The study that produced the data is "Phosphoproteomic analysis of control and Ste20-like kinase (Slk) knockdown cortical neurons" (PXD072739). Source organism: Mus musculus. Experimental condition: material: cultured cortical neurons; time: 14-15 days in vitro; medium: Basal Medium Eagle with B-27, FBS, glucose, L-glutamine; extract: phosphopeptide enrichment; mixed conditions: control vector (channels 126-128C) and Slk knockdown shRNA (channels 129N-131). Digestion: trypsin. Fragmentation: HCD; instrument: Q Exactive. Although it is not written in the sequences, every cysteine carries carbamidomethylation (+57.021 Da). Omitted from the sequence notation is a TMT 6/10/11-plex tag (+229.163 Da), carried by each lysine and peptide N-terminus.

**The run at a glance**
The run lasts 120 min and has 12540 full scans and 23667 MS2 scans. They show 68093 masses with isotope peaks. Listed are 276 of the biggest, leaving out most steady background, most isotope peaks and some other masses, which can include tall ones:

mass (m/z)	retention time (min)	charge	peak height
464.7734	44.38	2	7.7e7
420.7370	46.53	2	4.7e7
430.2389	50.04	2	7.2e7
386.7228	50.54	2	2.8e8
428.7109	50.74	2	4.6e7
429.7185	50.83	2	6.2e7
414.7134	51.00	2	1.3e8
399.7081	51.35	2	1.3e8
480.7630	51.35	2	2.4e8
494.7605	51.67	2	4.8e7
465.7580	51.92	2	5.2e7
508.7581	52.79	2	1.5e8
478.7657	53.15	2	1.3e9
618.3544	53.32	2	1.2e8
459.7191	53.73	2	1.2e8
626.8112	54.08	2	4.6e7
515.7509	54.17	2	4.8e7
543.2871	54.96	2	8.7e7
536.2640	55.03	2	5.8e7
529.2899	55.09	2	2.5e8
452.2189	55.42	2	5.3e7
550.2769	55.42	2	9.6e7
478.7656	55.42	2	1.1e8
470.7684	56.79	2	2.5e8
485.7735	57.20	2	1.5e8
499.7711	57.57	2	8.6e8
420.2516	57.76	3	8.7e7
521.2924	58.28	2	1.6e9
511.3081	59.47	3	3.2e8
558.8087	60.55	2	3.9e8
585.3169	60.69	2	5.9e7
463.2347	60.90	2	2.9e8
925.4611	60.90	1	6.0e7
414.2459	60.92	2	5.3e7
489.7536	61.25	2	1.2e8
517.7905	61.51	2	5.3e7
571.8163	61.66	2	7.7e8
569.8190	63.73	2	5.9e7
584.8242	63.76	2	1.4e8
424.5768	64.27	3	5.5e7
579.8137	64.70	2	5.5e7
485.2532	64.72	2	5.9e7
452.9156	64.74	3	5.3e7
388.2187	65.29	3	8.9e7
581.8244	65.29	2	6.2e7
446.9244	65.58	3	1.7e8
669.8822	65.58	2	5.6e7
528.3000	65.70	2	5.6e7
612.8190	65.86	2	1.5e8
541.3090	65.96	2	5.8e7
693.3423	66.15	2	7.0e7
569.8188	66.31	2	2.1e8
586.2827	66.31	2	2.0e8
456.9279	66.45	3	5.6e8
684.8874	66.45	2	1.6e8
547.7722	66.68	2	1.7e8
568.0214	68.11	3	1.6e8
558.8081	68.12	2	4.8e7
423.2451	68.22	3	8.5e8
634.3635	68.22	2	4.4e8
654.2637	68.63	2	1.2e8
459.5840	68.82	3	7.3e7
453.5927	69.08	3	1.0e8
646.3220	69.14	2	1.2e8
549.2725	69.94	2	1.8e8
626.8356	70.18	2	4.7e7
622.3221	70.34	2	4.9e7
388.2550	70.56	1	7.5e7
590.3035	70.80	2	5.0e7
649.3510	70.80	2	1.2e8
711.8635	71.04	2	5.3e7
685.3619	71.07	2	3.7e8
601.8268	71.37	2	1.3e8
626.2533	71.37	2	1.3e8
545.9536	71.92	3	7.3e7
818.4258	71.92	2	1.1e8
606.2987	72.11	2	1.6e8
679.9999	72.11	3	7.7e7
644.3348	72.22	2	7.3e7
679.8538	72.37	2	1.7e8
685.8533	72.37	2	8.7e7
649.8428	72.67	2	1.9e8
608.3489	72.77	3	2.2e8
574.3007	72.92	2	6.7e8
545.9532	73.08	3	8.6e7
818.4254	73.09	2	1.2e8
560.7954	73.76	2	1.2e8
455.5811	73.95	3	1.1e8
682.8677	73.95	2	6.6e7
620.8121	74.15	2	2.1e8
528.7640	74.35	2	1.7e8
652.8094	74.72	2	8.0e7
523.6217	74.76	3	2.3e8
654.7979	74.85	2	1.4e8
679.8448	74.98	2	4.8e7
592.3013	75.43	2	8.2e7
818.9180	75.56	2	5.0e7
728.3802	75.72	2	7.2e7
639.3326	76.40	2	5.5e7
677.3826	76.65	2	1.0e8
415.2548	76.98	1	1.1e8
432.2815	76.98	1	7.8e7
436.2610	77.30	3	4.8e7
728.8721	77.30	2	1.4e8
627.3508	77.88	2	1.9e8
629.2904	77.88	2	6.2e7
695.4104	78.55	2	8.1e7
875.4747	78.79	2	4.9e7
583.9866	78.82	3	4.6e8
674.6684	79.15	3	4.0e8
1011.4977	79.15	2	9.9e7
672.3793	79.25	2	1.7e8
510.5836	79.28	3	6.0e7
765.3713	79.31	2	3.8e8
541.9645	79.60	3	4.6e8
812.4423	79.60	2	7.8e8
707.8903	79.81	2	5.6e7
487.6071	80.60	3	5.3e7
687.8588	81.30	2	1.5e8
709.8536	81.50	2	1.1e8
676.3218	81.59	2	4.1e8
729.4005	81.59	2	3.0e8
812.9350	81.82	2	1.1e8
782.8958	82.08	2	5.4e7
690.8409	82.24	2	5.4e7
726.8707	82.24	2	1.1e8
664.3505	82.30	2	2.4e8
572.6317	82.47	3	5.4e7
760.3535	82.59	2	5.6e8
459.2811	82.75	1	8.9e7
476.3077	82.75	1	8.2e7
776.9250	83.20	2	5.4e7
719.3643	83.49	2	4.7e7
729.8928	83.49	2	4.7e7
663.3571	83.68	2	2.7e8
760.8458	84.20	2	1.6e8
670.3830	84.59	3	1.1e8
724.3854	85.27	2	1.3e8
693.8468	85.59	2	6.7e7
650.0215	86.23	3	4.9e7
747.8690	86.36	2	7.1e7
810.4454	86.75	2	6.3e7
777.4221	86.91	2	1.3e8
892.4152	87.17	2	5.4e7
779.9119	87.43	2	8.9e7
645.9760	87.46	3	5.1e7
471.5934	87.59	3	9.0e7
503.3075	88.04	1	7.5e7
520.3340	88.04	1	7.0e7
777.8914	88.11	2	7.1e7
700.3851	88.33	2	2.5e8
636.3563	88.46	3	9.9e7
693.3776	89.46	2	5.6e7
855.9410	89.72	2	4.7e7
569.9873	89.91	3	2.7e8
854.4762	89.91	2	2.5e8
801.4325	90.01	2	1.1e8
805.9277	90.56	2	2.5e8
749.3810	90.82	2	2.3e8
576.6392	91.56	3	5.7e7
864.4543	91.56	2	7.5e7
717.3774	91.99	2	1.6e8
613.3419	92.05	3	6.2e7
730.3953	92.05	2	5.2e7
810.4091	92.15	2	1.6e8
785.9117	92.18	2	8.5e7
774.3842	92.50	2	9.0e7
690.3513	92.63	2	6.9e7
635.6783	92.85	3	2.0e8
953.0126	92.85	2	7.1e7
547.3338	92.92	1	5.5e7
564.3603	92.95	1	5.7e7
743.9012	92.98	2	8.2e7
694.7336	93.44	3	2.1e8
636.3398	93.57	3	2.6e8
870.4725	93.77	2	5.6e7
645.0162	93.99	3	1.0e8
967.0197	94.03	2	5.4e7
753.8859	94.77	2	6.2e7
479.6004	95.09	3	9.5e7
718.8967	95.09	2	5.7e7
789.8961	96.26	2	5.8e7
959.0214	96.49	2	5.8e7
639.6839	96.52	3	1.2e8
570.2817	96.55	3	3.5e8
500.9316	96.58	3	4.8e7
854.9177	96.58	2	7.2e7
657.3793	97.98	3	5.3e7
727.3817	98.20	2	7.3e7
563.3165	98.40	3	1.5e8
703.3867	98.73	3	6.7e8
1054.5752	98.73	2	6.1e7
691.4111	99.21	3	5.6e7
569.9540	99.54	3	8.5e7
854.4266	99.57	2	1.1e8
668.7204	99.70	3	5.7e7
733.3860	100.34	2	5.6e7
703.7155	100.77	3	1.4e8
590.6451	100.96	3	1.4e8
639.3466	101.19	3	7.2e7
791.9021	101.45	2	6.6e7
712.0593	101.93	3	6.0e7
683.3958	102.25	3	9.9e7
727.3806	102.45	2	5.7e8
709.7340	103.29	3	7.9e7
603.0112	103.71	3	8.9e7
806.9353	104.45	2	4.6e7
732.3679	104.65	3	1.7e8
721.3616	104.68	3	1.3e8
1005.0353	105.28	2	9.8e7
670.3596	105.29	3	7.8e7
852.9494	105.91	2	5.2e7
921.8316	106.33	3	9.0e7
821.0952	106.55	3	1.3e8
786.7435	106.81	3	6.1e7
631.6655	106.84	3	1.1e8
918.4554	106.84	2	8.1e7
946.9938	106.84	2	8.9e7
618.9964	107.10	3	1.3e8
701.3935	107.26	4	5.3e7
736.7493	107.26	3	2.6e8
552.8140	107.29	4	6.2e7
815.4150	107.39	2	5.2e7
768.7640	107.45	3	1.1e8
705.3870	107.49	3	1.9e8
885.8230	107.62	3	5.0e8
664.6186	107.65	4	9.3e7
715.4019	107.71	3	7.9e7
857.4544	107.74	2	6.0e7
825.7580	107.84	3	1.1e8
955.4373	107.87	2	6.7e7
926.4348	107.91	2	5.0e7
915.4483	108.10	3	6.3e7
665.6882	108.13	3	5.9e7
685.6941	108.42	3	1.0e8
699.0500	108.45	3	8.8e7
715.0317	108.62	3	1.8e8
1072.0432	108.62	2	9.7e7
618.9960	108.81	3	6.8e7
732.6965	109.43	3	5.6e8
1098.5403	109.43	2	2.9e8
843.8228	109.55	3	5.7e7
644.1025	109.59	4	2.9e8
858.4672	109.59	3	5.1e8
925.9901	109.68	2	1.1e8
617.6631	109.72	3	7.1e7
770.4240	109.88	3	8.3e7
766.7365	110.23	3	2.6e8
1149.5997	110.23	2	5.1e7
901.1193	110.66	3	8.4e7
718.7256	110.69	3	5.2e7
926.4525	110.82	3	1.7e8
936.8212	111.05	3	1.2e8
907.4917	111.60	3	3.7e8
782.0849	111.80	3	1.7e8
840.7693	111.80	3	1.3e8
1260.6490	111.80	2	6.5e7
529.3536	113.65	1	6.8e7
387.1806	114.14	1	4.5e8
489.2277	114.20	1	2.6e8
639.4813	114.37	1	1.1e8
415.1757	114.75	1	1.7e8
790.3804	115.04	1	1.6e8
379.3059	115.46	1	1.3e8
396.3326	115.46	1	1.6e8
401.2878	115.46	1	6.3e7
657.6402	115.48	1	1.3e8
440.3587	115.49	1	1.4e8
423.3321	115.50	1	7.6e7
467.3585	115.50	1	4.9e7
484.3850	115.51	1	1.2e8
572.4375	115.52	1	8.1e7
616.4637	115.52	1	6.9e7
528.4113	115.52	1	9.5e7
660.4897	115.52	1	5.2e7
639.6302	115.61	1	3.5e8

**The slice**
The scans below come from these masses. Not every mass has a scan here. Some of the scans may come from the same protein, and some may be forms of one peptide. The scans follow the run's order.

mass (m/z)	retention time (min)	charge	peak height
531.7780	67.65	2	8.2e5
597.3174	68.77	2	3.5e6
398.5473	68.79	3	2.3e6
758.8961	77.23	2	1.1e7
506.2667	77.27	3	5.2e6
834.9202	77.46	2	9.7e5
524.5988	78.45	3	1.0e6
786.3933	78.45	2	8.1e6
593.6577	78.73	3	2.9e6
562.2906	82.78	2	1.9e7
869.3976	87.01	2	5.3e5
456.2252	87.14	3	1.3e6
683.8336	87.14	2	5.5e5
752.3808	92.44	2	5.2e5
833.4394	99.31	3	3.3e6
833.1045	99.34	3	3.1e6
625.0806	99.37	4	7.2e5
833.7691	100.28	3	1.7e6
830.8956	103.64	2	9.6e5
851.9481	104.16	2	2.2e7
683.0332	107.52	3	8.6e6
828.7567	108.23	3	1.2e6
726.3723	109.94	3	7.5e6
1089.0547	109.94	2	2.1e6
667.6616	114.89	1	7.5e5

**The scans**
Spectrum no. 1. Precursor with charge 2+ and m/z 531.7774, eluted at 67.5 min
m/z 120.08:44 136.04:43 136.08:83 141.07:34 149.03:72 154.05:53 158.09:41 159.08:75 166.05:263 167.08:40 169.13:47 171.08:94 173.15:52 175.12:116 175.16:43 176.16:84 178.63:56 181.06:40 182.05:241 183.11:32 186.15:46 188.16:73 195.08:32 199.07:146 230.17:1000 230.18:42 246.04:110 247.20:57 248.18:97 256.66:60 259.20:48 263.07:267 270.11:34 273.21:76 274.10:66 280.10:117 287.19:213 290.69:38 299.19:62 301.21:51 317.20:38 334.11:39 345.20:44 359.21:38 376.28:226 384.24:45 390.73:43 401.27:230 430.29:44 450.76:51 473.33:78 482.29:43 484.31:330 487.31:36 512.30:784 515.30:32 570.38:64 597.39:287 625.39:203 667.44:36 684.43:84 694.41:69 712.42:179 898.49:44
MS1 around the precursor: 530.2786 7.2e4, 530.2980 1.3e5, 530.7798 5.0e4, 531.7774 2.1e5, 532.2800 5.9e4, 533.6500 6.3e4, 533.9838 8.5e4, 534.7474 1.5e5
Leading candidate: GPQISANM[Oxidation] (0.99)
Interpreted peaks:
166.05	y1
280.10	y2
287.19	b1
384.24	b2
512.30	b3
625.39	b4
712.42	b5
263.07	y2-17
334.11	y3-17
694.41	b5-18
259.20	a1
484.31	a3
597.39	a4
684.43	a5
230.17	whole tag

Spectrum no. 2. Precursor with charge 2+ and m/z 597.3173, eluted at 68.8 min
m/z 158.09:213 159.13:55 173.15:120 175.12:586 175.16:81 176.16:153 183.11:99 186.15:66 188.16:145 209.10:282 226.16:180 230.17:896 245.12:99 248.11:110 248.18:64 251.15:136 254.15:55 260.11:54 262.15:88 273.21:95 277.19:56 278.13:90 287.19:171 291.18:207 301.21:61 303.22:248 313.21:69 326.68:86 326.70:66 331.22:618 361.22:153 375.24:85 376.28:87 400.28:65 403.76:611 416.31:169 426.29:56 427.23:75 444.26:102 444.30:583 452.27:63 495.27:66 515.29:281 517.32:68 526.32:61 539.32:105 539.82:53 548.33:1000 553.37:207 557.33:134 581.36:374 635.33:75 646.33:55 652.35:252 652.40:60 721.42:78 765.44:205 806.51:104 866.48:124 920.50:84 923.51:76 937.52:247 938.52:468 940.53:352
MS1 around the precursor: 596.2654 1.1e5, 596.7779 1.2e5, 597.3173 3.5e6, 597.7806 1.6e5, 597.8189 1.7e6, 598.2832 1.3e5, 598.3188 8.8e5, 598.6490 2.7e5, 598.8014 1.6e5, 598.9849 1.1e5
Leading candidate: TLHAS[Phospho]LSR (0.99)
Interpreted peaks:
175.12	y1
262.15	y2
375.24	y3
331.22	b1
444.30	b2
581.36	b3
652.40	b4
326.70	b4^2
158.09	y1-17
245.12	y2-17
444.26	y4-98
515.29	y5-98
652.35	y6-98
326.68	y6-98^2
765.44	y7-98
426.29	b2-18
721.42	b5-98
361.22	b5-98^2
303.22	a1
416.31	a2
553.37	a3
548.33	precursor-98^2
209.10	int. HA
251.15	int. LH
230.17	whole tag

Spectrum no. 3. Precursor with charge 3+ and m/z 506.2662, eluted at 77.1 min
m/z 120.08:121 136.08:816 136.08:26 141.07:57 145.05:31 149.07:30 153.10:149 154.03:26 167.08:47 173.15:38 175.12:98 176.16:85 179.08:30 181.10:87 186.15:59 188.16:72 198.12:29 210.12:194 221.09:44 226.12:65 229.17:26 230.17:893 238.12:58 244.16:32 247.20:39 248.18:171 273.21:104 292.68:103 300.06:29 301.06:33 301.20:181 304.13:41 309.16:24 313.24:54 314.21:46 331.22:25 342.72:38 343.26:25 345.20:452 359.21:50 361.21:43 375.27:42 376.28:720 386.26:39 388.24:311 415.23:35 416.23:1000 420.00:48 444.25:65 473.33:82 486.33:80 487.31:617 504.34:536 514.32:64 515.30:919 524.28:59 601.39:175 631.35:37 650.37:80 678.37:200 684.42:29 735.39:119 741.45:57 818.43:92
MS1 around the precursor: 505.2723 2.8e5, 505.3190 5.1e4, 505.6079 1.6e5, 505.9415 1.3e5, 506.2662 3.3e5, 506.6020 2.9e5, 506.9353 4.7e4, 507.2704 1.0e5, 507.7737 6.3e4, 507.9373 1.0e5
Leading candidate: DAVYGT[Phospho]PQK (0.99)
Interpreted peaks:
376.28	y1
504.34	y2
601.39	y3
301.20	y3^2
345.20	b1
416.23	b2
515.30	b3
678.37	b4
735.39	b5
486.33	y2-18
244.16	y2-17^2
292.68	y3-17^2
684.42	y4-98
342.72	y4-98^2
741.45	y5-98
818.43	b6-98
388.24	a2
487.31	a3
650.37	a4
198.12	int. PQ-28
221.09	int. YG
226.12	int. PQ
136.08	imm. Y
230.17	whole tag

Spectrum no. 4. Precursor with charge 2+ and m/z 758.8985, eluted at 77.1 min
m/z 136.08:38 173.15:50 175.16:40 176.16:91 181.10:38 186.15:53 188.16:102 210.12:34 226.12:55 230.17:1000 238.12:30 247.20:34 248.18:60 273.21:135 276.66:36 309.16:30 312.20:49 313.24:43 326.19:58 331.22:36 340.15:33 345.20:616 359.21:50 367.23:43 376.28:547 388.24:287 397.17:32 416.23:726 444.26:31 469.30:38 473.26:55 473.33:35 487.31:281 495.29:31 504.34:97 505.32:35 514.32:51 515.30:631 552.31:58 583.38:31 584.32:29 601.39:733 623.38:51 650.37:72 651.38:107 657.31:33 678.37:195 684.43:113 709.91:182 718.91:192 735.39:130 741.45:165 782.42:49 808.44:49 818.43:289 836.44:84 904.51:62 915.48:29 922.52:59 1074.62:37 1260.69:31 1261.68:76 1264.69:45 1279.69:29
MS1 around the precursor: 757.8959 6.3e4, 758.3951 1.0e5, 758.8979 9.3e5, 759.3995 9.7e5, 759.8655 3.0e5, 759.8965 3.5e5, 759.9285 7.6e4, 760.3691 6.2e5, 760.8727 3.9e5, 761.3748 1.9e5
Same neutral mass as scan 3, in a different charge state and at about the same time. Recurring here: that scan's b1, b2, b3, b4, b5, y1, y2 and y3.
Leading candidate: DAVYGT[Phospho]PQK (0.99)
Interpreted peaks:
376.28	y1
504.34	y2
601.39	y3
345.20	b1
416.23	b2
515.30	b3
678.37	b4
735.39	b5
583.38	y3-18
684.43	y4-98
741.45	y5-98
904.51	y6-98
1074.62	y8-98
818.43	b6-98
915.48	b7-98
388.24	a2
487.31	a3
650.37	a4
709.91	precursor-98^2
226.12	int. PQ
136.08	imm. Y
230.17	whole tag

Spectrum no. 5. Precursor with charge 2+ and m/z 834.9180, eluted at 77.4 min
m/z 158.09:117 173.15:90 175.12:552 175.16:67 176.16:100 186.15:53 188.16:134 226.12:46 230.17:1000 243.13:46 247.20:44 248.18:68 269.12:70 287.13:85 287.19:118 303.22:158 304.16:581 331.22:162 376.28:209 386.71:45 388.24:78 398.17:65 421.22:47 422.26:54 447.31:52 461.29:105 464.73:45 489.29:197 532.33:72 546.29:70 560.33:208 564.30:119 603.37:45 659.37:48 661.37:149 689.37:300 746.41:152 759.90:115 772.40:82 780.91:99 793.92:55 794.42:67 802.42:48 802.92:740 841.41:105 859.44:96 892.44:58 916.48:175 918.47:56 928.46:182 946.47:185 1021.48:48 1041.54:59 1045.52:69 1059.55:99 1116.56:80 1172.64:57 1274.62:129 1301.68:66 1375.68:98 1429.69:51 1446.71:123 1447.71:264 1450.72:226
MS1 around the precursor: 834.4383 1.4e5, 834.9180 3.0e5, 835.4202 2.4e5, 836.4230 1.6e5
Leading candidate: TGTAEM[Oxidation]SSILEER (0.95)
Interpreted peaks:
175.12	y1
304.16	y2
546.29	y4
659.37	y5
746.41	y6
331.22	b1
388.24	b2
489.29	b3
560.33	b4
689.37	b5
158.09	y1-17
287.13	y2-17
916.48	y8-64
1045.52	y9-64
1116.56	y10-64
1274.62	y12-64
772.40	b6-64
859.44	b7-64
946.47	b8-64
1059.55	b9-64
1172.64	b10-64
1301.68	b11-64
303.22	a1
461.29	a3
532.33	a4
661.37	a5
802.92	precursor-64^2
230.17	whole tag

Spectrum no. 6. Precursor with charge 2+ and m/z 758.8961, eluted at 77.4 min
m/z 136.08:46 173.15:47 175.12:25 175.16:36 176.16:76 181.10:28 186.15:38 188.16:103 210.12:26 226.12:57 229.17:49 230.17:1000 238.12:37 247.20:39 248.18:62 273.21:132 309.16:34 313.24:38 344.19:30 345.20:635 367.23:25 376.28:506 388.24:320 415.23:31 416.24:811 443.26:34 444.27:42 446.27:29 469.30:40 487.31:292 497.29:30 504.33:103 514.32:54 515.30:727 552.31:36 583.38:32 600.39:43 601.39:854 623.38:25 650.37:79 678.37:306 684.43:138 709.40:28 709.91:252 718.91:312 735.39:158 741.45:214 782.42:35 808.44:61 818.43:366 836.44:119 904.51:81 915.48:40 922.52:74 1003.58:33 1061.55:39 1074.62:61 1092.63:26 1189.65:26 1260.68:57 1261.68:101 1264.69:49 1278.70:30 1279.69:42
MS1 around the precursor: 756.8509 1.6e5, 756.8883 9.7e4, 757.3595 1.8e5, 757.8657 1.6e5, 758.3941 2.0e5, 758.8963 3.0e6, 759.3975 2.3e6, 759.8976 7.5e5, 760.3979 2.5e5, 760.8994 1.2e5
The same neutral mass as scan 3, at another charge and at about the same time. Recurring here: that scan's b1, b2, b3, b4, b5, y1, y2 and y3.
Leading candidate: DAVYGT[Phospho]PQK (0.99)
Interpreted peaks:
376.28	y1
504.33	y2
601.39	y3
345.20	b1
416.24	b2
515.30	b3
678.37	b4
735.39	b5
583.38	y3-18
684.43	y4-98
741.45	y5-98
904.51	y6-98
1003.58	y7-98
1074.62	y8-98
497.29	b3-18
818.43	b6-98
915.48	b7-98
388.24	a2
487.31	a3
650.37	a4
709.91	precursor-98^2
226.12	int. PQ
136.08	imm. Y
230.17	whole tag

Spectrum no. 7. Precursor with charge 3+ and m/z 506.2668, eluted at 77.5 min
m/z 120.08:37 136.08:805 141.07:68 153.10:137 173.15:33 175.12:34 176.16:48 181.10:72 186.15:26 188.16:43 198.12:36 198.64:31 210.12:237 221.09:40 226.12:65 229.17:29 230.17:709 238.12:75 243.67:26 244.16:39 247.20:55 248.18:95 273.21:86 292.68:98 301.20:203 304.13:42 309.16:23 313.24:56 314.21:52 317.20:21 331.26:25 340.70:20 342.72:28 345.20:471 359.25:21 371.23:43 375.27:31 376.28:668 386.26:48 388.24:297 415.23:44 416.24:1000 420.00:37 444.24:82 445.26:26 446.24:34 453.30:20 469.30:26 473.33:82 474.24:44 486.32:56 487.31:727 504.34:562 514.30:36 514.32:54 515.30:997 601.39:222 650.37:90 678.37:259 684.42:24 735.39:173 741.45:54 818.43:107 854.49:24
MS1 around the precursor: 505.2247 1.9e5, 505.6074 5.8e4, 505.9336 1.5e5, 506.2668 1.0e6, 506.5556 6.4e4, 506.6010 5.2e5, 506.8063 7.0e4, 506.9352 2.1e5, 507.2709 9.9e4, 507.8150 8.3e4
The same neutral mass as scan 6, in a different charge state and at about the same time. The peaks in common include scan 6's b1, b2, b3, b4, b5, y1, y2 and y3.
Leading candidate: DAVYGT[Phospho]PQK (0.99)
Interpreted peaks:
376.28	y1
504.34	y2
601.39	y3
301.20	y3^2
345.20	b1
416.24	b2
515.30	b3
678.37	b4
735.39	b5
359.25	y1-17
486.32	y2-18
244.16	y2-17^2
292.68	y3-17^2
684.42	y4-98
342.72	y4-98^2
741.45	y5-98
371.23	y5-98^2
818.43	b6-98
317.20	a1
388.24	a2
487.31	a3
650.37	a4
198.12	int. PQ-28
221.09	int. YG
226.12	int. PQ
136.08	imm. Y
230.17	whole tag

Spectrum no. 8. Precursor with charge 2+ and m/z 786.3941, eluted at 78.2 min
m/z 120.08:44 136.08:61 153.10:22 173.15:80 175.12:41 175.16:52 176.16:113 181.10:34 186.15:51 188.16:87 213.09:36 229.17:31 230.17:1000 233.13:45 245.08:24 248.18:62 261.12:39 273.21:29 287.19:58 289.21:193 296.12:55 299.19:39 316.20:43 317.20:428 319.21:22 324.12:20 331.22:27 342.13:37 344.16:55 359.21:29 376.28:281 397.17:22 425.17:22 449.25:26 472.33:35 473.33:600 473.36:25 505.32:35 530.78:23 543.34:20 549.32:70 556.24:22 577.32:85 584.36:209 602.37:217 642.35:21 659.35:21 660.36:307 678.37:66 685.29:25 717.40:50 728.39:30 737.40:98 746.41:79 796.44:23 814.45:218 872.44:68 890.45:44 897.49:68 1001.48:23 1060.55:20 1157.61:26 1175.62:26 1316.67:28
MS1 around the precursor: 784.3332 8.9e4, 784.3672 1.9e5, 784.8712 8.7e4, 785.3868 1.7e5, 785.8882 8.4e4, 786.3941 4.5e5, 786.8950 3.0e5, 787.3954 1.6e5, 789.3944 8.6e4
Leading candidate: SPYT[Phospho]PDEPK (0.99)
Interpreted peaks:
376.28	y1
473.33	y2
602.37	y3
717.40	y4
814.45	y5
317.20	b1
577.32	b3
584.36	y3-18
796.44	y5-18
897.49	y6-98
449.25	y6-98^2
1060.55	y7-98
530.78	y7-98^2
1157.61	y8-98
660.36	b4-98
872.44	b6-98
1001.48	b7-98
289.21	a1
549.32	a3
737.40	precursor-98^2
213.09	int. PD
233.13	int. PY-28
245.08	int. DE
261.12	int. PY
324.12	int. PDE-18
342.13	int. PDE
136.08	imm. Y
230.17	whole tag

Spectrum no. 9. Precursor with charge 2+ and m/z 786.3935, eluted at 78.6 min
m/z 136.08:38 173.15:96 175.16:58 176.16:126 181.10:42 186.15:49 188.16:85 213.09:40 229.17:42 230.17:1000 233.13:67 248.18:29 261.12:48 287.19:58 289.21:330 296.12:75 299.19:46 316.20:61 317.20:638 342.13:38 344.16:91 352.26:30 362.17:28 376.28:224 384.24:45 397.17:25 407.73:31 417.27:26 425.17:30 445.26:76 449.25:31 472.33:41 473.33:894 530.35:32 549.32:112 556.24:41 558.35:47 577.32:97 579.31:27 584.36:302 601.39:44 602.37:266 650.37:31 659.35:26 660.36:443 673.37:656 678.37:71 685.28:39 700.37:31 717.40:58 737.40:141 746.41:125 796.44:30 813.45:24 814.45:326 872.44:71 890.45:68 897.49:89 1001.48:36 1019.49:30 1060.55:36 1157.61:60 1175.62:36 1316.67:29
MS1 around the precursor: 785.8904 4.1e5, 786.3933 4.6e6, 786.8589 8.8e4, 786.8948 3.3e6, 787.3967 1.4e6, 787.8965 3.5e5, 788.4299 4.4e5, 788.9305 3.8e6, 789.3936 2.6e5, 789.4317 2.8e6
Same precursor as scan 8 and at about the same time. Recurring here: that scan's b1, b3, y1, y2, y3, y4 and y5.
Leading candidate: SPYT[Phospho]PDEPK (0.99)
Interpreted peaks:
376.28	y1
473.33	y2
602.37	y3
717.40	y4
814.45	y5
407.73	y5^2
317.20	b1
577.32	b3
584.36	y3-18
700.37	y4-17
796.44	y5-18
897.49	y6-98
449.25	y6-98^2
1060.55	y7-98
1157.61	y8-98
579.31	y8-98^2
660.36	b4-98
872.44	b6-98
1001.48	b7-98
289.21	a1
549.32	a3
737.40	precursor-98^2
213.09	int. PD
233.13	int. PY-28
261.12	int. PY
342.13	int. PDE
136.08	imm. Y
230.17	whole tag

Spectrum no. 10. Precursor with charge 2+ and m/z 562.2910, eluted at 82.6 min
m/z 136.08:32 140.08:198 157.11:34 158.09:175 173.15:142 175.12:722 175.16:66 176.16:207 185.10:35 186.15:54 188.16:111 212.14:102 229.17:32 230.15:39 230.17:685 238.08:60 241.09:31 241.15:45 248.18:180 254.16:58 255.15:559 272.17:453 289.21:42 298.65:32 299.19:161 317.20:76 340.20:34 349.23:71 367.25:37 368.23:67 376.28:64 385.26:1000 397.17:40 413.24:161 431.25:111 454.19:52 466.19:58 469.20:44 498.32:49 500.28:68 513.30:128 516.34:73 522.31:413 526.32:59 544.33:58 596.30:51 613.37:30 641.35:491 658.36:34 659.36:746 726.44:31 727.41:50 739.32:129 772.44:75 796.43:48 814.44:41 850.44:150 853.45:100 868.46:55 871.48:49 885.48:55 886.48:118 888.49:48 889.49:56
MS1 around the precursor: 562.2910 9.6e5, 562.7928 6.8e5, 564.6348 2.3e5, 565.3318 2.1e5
Leading candidate: S[Phospho]NIDIPR (0.99)
Interpreted peaks:
175.12	y1
272.17	y2
385.26	y3
500.28	y4
613.37	y5
727.41	y6
397.17	b1
739.32	b4
157.11	y1-18
158.09	y1-17
254.16	y2-18
255.15	y2-17
367.25	y3-18
368.23	y3-17
413.24	b2-98
526.32	b3-98
641.35	b4-98
596.30	a3
513.30	precursor-98^2
230.17	whole tag

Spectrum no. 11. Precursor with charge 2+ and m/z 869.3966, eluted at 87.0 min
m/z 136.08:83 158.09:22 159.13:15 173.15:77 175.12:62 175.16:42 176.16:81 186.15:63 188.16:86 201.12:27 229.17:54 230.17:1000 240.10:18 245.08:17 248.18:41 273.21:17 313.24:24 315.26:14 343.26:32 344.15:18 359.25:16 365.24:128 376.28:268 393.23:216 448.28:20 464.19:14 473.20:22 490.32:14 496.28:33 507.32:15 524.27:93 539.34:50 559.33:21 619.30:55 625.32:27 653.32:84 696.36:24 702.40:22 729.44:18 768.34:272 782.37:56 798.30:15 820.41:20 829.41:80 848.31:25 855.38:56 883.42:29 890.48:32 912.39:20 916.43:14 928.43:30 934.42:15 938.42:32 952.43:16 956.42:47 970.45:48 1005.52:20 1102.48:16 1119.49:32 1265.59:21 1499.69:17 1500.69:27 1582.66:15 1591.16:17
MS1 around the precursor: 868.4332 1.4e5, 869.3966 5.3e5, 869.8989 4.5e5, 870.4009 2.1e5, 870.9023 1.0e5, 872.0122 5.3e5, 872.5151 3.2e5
Leading candidate: YMEDSTYY[Phospho]K (0.90) or YMEDSTY[Phospho]YK (0.10)
The doubt is over which residue is modified.
Interpreted peaks, taking the likeliest candidate:
376.28	y1
619.30	y2
782.37	y3
883.42	y4
970.45	y5
393.23	b1
524.27	b2
653.32	b3
768.34	b4
855.38	b5
956.42	b6
1119.49	b7
359.25	y1-17
952.43	y5-18
938.42	b6-18
365.24	a1
496.28	a2
625.32	a3
928.43	a6
820.41	precursor-98^2
245.08	int. ED
136.08	imm. Y
230.17	whole tag

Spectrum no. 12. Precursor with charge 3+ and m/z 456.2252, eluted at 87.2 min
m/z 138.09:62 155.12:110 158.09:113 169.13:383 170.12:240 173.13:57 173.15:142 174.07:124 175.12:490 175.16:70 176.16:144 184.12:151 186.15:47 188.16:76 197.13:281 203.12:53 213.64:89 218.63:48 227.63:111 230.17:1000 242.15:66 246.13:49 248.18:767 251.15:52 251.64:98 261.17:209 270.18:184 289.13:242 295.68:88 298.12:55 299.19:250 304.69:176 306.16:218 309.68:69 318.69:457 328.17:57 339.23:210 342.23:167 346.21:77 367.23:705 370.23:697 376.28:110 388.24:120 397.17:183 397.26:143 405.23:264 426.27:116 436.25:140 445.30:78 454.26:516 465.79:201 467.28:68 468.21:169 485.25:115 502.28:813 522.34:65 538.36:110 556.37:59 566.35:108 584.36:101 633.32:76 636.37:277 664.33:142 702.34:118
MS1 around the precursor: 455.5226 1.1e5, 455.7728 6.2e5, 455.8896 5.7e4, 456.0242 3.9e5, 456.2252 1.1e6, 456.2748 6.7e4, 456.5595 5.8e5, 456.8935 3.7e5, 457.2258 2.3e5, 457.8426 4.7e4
Leading candidate: HSIS[Phospho]MPVMR (0.98)
Interpreted peaks:
175.12	y1
306.16	y2
405.23	y3
502.28	y4
251.64	y4^2
633.32	y5
367.23	b1
184.12	b1^2
454.26	b2
227.63	b2^2
158.09	y1-17
289.13	y2-17
485.25	y4-17
702.34	y6-98
436.25	b2-18
218.63	b2-18^2
636.37	b4-98
318.69	b4-98^2
339.23	a1
426.27	a2
169.13	int. PV-28
197.13	int. PV
328.17	int. MPV
230.17	whole tag

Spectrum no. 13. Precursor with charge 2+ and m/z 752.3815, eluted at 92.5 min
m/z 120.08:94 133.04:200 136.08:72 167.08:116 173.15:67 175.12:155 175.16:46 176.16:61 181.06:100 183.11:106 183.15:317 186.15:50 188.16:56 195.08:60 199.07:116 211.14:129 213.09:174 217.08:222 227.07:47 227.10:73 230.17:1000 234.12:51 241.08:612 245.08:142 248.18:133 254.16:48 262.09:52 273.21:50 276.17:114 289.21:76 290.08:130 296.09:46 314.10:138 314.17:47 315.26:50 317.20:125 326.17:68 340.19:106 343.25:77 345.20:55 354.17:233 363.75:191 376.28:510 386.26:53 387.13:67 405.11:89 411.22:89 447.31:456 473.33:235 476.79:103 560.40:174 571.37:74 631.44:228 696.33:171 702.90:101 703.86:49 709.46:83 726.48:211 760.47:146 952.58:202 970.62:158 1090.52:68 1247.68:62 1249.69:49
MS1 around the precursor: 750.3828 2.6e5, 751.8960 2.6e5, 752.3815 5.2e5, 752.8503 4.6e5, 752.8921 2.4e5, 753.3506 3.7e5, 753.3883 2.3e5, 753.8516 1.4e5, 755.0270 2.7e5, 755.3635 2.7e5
Leading candidate: no confident match

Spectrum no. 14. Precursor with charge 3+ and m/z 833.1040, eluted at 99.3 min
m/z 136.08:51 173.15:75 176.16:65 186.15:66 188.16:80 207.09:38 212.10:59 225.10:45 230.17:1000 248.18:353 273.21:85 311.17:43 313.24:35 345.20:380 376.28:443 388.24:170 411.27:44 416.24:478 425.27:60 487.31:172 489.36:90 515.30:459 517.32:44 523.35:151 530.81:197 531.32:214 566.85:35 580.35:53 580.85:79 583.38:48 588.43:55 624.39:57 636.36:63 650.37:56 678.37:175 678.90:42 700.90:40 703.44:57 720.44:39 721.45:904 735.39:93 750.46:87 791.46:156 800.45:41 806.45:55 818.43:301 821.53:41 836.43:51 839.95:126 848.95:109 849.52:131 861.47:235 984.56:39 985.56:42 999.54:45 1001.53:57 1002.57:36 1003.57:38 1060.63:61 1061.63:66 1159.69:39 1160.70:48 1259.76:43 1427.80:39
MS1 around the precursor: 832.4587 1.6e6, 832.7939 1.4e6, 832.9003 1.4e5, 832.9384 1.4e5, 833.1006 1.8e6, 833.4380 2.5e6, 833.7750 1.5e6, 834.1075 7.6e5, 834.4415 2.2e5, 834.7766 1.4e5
Relative to scan 4, the neutral mass is about 980.51 Da heavier. The peaks in common include that scan's b1, b2, b3, b4, b5 and y1.
Leading candidate: DAVYGT[Phospho]PQKYDPTFK (0.99)
Interpreted peaks:
376.28	y1
523.35	y2
624.39	y3
721.45	y4
999.54	y6
678.90	y7^2
791.46	y9^2
345.20	b1
416.24	b2
515.30	b3
678.37	b4
735.39	b5
703.44	y4-18
818.43	b6-98
700.90	b9-98^2
839.95	b11-98^2
388.24	a2
487.31	a3
650.37	a4
800.45	precursor-98^3
583.38	int. PQK
636.36	int. KYD
861.47	int. PQKYD
136.08	imm. Y
230.17	whole tag

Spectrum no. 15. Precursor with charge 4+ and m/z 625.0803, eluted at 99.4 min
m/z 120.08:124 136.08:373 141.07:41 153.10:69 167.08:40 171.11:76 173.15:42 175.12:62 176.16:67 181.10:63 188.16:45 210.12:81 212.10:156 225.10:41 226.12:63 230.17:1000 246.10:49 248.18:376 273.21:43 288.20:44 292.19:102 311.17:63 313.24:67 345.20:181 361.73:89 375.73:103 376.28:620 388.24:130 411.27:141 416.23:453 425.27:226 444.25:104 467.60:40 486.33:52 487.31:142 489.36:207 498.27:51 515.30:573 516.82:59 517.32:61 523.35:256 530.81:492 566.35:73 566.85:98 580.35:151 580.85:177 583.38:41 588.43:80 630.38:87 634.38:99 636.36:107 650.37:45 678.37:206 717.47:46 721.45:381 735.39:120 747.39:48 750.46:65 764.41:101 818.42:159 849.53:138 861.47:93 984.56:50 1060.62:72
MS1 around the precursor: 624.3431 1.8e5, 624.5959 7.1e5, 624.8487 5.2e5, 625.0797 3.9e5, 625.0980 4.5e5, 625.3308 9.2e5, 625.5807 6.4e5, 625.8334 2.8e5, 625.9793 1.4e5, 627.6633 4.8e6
Same neutral mass as scan 14, at another charge and at about the same time. Recurring here: that scan's b1, b2, b3, b4, b5, y1, y2 and y4.
Leading candidate: DAVYGT[Phospho]PQKYDPTFK (0.80) or DAVYGTPQKY[Phospho]DPTFK (0.20)
The doubt is over which residue is modified.
Interpreted peaks, taking the likeliest candidate:
376.28	y1
523.35	y2
721.45	y4
345.20	b1
416.23	b2
515.30	b3
678.37	b4
735.39	b5
818.42	b6-98
388.24	a2
487.31	a3
650.37	a4
171.11	int. AV
226.12	int. PQ
486.33	int. QK
583.38	int. PQK
636.36	int. KYD
764.41	int. QKYD
861.47	int. PQKYD
120.08	imm. F
136.08	imm. Y
230.17	whole tag

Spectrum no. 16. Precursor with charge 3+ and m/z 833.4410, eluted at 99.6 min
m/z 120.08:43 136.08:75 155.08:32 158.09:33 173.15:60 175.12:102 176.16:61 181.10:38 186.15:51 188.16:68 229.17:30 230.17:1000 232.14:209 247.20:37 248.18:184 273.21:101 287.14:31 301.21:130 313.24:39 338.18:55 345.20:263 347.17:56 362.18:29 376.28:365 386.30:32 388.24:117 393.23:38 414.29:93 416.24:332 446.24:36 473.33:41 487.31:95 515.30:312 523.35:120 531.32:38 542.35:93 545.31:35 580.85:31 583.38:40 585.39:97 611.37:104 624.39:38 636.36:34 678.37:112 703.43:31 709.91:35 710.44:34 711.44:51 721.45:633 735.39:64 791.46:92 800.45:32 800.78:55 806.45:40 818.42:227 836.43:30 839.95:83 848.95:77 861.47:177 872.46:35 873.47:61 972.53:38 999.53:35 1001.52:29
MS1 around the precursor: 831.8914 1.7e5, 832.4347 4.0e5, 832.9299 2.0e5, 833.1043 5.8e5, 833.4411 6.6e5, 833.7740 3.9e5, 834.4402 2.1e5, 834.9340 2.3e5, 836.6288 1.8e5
Leading candidate: DAVYGT[Phospho]PQKYDPTFK at M+1 (0.99)
Interpreted peaks:
376.28	y1
523.35	y2
624.39	y3
721.45	y4
999.53	y6
791.46	y9^2
345.20	b1
416.24	b2
515.30	b3
678.37	b4
735.39	b5
703.43	y4-18
818.42	b6-98
839.95	b11-98^2
388.24	a2
487.31	a3
800.45	precursor-98^3
583.38	int. PQK
636.36	int. KYD
861.47	int. PQKYD
120.08	imm. F
136.08	imm. Y
230.17	whole tag
800.78	precursor-98^3 13C

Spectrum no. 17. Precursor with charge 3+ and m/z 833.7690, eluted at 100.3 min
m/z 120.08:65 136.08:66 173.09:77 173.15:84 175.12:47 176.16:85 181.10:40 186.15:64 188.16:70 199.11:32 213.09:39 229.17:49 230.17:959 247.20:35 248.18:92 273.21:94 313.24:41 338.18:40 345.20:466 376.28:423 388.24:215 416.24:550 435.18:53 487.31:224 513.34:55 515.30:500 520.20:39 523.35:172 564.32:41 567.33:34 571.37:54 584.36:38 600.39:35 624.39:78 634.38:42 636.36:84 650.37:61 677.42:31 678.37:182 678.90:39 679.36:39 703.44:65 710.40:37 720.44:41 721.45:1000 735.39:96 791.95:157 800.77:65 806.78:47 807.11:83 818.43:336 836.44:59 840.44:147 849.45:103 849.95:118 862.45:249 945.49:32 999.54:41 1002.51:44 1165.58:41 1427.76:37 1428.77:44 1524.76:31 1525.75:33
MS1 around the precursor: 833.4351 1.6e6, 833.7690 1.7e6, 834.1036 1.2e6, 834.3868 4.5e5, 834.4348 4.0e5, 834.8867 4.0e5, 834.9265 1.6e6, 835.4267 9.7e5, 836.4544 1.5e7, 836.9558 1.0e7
Leading candidate: DAVYGT[Phospho]PQKYDPTFK at M+2 (0.70) or DAVYGTPQ[Deamidated]KY[Phospho]DPTFK at M+1 (0.15)
Interpreted peaks, taking the likeliest candidate:
376.28	y1
523.35	y2
624.39	y3
721.45	y4
999.54	y6
678.90	y7^2
345.20	b1
416.24	b2
515.30	b3
678.37	b4
735.39	b5
703.44	y4-18
818.43	b6-98
388.24	a2
487.31	a3
650.37	a4
181.10	int. PT-18
199.11	int. PT
213.09	int. DP
636.36	int. KYD
120.08	imm. F
136.08	imm. Y
230.17	whole tag

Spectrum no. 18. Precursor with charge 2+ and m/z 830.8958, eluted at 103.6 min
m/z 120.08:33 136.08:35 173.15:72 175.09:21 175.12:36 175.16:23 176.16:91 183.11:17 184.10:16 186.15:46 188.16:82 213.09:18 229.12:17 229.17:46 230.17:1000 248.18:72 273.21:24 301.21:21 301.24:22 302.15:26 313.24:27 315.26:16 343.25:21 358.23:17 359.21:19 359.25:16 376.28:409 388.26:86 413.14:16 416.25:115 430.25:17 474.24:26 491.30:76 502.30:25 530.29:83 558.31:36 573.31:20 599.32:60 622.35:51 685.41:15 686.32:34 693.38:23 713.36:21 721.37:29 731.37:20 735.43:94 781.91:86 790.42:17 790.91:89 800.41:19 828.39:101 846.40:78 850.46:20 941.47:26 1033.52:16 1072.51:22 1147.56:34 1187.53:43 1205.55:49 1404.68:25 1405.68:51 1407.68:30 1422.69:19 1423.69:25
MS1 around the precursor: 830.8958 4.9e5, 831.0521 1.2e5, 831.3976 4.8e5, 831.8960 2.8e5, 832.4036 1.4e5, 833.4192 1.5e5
Leading candidate: WNS[Phospho]NDLMDK (0.99)
Interpreted peaks:
376.28	y1
491.30	y2
622.35	y3
735.43	y4
850.46	y5
416.25	b1
530.29	b2
359.25	y1-17
359.21	y4-18^2
474.24	y6-17^2
1033.52	y7-98
1147.56	y8-98
599.32	b3-98
713.36	b4-98
828.39	b5-98
941.47	b6-98
1072.51	b7-98
1187.53	b8-98
388.26	a1
502.30	a2
781.91	precursor-98^2
230.17	whole tag

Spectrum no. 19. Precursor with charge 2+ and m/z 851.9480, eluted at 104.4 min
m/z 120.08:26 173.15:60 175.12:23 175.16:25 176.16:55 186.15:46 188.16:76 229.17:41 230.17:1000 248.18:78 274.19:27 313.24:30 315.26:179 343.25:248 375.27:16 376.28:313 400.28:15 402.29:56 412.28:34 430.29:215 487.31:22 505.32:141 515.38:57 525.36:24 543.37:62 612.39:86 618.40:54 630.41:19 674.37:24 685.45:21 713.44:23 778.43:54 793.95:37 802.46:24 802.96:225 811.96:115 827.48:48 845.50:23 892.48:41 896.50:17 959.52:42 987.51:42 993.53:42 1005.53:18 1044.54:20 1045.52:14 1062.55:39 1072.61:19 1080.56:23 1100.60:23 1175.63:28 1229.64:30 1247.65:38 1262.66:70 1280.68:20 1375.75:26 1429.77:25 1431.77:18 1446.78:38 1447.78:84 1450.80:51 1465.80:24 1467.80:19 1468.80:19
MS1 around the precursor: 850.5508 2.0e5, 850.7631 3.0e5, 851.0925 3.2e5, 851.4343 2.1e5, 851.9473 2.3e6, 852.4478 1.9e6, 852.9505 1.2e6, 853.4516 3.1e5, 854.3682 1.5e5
Leading candidate: LSLS[Phospho]TNCIEK (0.80) or LSLST[Phospho]NCIEK (0.15)
The doubt is over which residue is modified.
Interpreted peaks, taking the likeliest candidate:
376.28	y1
505.32	y2
618.40	y3
778.43	y4
892.48	y5
993.53	y6
343.25	b1
430.29	b2
543.37	b3
487.31	y2-18
1062.55	y7-98
1175.63	y8-98
1262.66	y9-98
412.28	b2-18
525.36	b3-18
612.39	b4-98
713.44	b5-98
827.48	b6-98
987.51	b7-98
1100.60	b8-98
1229.64	b9-98
315.26	a1
402.29	a2
515.38	a3
802.96	precursor-98^2
230.17	whole tag

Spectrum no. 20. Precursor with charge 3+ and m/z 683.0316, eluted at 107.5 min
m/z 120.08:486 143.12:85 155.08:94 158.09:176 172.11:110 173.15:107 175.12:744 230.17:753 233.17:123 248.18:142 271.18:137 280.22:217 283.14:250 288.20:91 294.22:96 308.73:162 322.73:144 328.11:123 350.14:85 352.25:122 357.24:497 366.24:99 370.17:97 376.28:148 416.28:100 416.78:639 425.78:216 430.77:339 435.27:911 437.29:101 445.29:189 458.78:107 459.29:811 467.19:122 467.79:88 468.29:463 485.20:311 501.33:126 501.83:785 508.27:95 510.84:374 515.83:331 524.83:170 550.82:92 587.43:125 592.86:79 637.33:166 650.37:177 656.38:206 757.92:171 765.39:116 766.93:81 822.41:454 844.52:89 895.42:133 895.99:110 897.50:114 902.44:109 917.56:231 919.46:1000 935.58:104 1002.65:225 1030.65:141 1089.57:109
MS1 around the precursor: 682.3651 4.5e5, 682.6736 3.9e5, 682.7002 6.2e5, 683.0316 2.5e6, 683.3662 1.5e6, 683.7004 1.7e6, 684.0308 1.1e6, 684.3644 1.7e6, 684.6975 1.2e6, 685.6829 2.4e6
Leading candidate: KGS[Phospho]FGLPGQSDFLR (0.99)
Interpreted peaks:
175.12	y1
288.20	y2
435.27	y3
637.33	y5
765.39	y6
822.41	y7
919.46	y8
1089.57	y10
587.43	b1
294.22	b1^2
322.73	b2^2
508.27	b5^2
158.09	y1-17
271.18	y2-17
902.44	y8-17
357.24	b3-98^2
430.77	b4-98^2
917.56	b5-98
459.29	b5-98^2
1030.65	b6-98
515.83	b6-98^2
592.86	b8-98^2
757.92	b11-98^2
650.37	precursor-98^3
155.08	int. PG
283.14	int. PGQ
350.14	int. SDF
370.17	int. PGQS
485.20	int. PGQSD
120.08	imm. F
230.17	whole tag

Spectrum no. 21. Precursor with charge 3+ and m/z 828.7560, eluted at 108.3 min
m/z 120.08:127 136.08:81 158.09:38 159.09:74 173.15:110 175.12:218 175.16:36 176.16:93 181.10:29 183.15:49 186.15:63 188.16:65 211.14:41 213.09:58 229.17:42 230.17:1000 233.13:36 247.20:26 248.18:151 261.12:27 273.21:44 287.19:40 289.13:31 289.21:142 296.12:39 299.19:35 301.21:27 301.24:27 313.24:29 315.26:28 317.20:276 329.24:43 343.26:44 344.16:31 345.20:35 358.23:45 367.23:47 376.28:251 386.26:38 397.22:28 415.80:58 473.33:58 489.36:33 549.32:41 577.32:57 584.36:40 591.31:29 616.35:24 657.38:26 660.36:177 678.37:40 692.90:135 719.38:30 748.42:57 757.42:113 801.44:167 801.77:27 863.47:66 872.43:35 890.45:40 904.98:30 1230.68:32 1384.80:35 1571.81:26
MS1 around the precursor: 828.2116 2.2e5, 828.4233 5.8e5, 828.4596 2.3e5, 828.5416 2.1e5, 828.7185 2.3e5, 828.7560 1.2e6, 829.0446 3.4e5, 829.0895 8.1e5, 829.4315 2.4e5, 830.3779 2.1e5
Leading candidate: SPYT[Phospho]PDEPKEPIWVMR at M+1 (0.99)
Interpreted peaks:
175.12	y1
591.31	y4
801.44	y6
1384.80	y9
692.90	y9^2
757.42	y10^2
863.47	y12^2
317.20	b1
577.32	b3
158.09	y1-17
289.13	y2-17
748.42	y10-18^2
904.98	y13-98^2
660.36	b4-98
872.43	b6-98
289.21	a1
386.26	a2
549.32	a3
397.22	int. PIW
584.36	int. EPK
136.08	imm. Y
159.09	imm. W
230.17	whole tag

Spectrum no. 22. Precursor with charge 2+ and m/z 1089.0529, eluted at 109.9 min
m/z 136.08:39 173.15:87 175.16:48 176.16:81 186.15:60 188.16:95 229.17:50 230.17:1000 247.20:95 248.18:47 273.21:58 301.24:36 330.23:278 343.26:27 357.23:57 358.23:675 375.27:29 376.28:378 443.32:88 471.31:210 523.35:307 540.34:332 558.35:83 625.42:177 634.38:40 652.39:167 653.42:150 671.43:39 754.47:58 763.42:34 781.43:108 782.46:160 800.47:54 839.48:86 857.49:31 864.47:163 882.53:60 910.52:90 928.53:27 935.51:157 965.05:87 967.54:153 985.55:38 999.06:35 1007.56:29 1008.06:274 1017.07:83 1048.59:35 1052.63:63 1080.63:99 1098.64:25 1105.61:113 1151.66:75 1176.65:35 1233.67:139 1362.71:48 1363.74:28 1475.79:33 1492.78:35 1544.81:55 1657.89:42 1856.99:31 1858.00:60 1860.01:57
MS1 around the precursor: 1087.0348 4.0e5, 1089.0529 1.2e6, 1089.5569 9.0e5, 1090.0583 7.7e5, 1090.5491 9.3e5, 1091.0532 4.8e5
Leading candidate: QLS[Phospho]LEGAGLAM[Oxidation]EEFK (0.99)
Interpreted peaks:
376.28	y1
523.35	y2
652.39	y3
781.43	y4
358.23	b1
471.31	b2
634.38	y3-18
763.42	y4-18
864.47	y5-64
935.51	y6-64
1048.59	y7-64
1105.61	y8-64
1176.65	y9-64
1233.67	y10-64
1362.71	y11-64
1475.79	y12-64
540.34	b3-98
653.42	b4-98
782.46	b5-98
839.48	b6-98
910.52	b7-98
967.54	b8-98
1080.63	b9-98
1151.66	b10-98
330.23	a1
443.32	a2
230.17	whole tag

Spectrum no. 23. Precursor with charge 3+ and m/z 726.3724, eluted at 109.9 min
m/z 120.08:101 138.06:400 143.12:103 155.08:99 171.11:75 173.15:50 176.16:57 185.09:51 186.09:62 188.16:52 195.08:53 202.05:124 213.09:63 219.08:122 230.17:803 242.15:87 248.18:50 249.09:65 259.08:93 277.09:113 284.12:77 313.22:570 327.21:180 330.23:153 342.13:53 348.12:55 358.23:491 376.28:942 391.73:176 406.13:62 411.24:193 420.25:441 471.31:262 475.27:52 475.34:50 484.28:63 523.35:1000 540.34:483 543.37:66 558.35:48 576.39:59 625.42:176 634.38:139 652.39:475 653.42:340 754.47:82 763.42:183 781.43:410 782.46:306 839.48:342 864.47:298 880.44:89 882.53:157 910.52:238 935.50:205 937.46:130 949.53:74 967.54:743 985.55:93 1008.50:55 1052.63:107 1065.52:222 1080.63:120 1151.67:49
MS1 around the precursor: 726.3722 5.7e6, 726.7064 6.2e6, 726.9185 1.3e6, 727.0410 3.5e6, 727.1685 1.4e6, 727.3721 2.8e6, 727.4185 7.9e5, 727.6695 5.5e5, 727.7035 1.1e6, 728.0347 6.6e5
Same neutral mass as scan 22, in a different charge state and at about the same time. The peaks in common include scan 22's b1, b2, y1, y2, y3 and y4.
Leading candidate: QLS[Phospho]LEGAGLAM[Oxidation]EEFK (0.99)
Interpreted peaks:
376.28	y1
523.35	y2
652.39	y3
781.43	y4
358.23	b1
471.31	b2
880.44	b5
937.46	b6
1008.50	b7
1065.52	b8
634.38	y3-18
763.42	y4-18
864.47	y5-64
935.50	y6-64
540.34	b3-98
653.42	b4-98
782.46	b5-98
839.48	b6-98
910.52	b7-98
967.54	b8-98
1080.63	b9-98
1151.67	b10-98
330.23	a1
143.12	int. GL-28
171.11	int. GL
186.09	int. GAG
219.08	int. AM[Oxidation]
242.15	int. AGL
249.09	int. M[Oxidation]E-28
259.08	int. M[Oxidation]E-18
277.09	int. M[Oxidation]E
348.12	int. AM[Oxidation]E
406.13	int. M[Oxidation]EE
120.08	imm. F
230.17	whole tag

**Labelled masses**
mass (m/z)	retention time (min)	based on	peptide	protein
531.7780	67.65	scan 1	GPQISANM[Oxidation]	Hcn3
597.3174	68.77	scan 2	TLHAS[Phospho]LSR	Hcn3
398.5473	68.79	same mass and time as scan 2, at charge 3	TLHAS[Phospho]LSR	Hcn3
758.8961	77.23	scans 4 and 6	DAVYGT[Phospho]PQK	Slc44a2 (or a close relative)
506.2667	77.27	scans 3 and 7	DAVYGT[Phospho]PQK	Slc44a2 (or a close relative)
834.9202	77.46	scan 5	TGTAEM[Oxidation]SSILEER	Atp5f1a
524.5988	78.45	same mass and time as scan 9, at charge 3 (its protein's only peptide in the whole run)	SPYT[Phospho]PDEPK	Apba1 (rests on one peptide)
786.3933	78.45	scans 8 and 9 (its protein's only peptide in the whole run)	SPYT[Phospho]PDEPK	Apba1 (rests on one peptide)
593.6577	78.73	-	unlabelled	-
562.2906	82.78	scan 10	S[Phospho]NIDIPR	Pitpnm2
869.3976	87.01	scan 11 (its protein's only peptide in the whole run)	YMEDSTYY[Phospho]K (site uncertain)	Ptk2 (rests on one peptide)
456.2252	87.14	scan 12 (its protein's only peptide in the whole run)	HSIS[Phospho]MPVMR	Tpd52l2 (rests on one peptide)
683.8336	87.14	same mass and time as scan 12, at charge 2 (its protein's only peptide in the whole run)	HSIS[Phospho]MPVMR	Tpd52l2 (rests on one peptide)
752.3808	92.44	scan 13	unlabelled	-
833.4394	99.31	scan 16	DAVYGT[Phospho]PQKYDPTFK at M+1	Slc44a2 (or a close relative)
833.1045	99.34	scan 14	DAVYGT[Phospho]PQKYDPTFK	Slc44a2 (or a close relative)
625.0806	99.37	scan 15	DAVYGT[Phospho]PQKYDPTFK (site uncertain)	Slc44a2 (or a close relative)
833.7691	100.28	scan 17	DAVYGT[Phospho]PQKYDPTFK at M+2 (modification uncertain)	Slc44a2 (or a close relative)
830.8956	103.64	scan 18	WNS[Phospho]NDLMDK	Pitpnm2
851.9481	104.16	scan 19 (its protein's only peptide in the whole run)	LSLS[Phospho]TNCIEK (site uncertain)	Dnal1 (rests on one peptide)
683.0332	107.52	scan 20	KGS[Phospho]FGLPGQSDFLR	Pitpnm2
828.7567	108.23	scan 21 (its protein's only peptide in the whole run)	SPYT[Phospho]PDEPKEPIWVMR at M+1	Apba1 (rests on one peptide)
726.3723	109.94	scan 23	QLS[Phospho]LEGAGLAM[Oxidation]EEFK	Synrg
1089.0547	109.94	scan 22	QLS[Phospho]LEGAGLAM[Oxidation]EEFK	Synrg
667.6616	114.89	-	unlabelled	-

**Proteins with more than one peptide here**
- Scans 1 and 2: 2 peptides of Potassium/sodium hyperpolarization-activated cyclic nucleotide-gated channel 3 (Hcn3, O88705). These scans cover residues 683-690 and 772-779 of its 779 residues.
- Scans 3, 4, 6, 7, 14, 15, 16 and 17: 2 peptides of Isoform 2 of Choline transporter-like protein 2 (Slc44a2, Q8BY89-2). These scans cover residues 7-21 of its 704 residues. Each could also come from a close relative.
- Scans 8, 9 and 21: 2 peptides of Amyloid-beta A4 precursor protein-binding family A member 1 (Apba1, B2RUJ5). These scans cover residues 372-387 of its 842 residues.
- Scans 10, 18 and 20: 3 peptides of Membrane-associated phosphatidylinositol transfer protein 2 (Pitpnm2, Q6ZPQ6). These scans cover residues 363-371, 630-636 and 1261-1274 of its 1335 residues.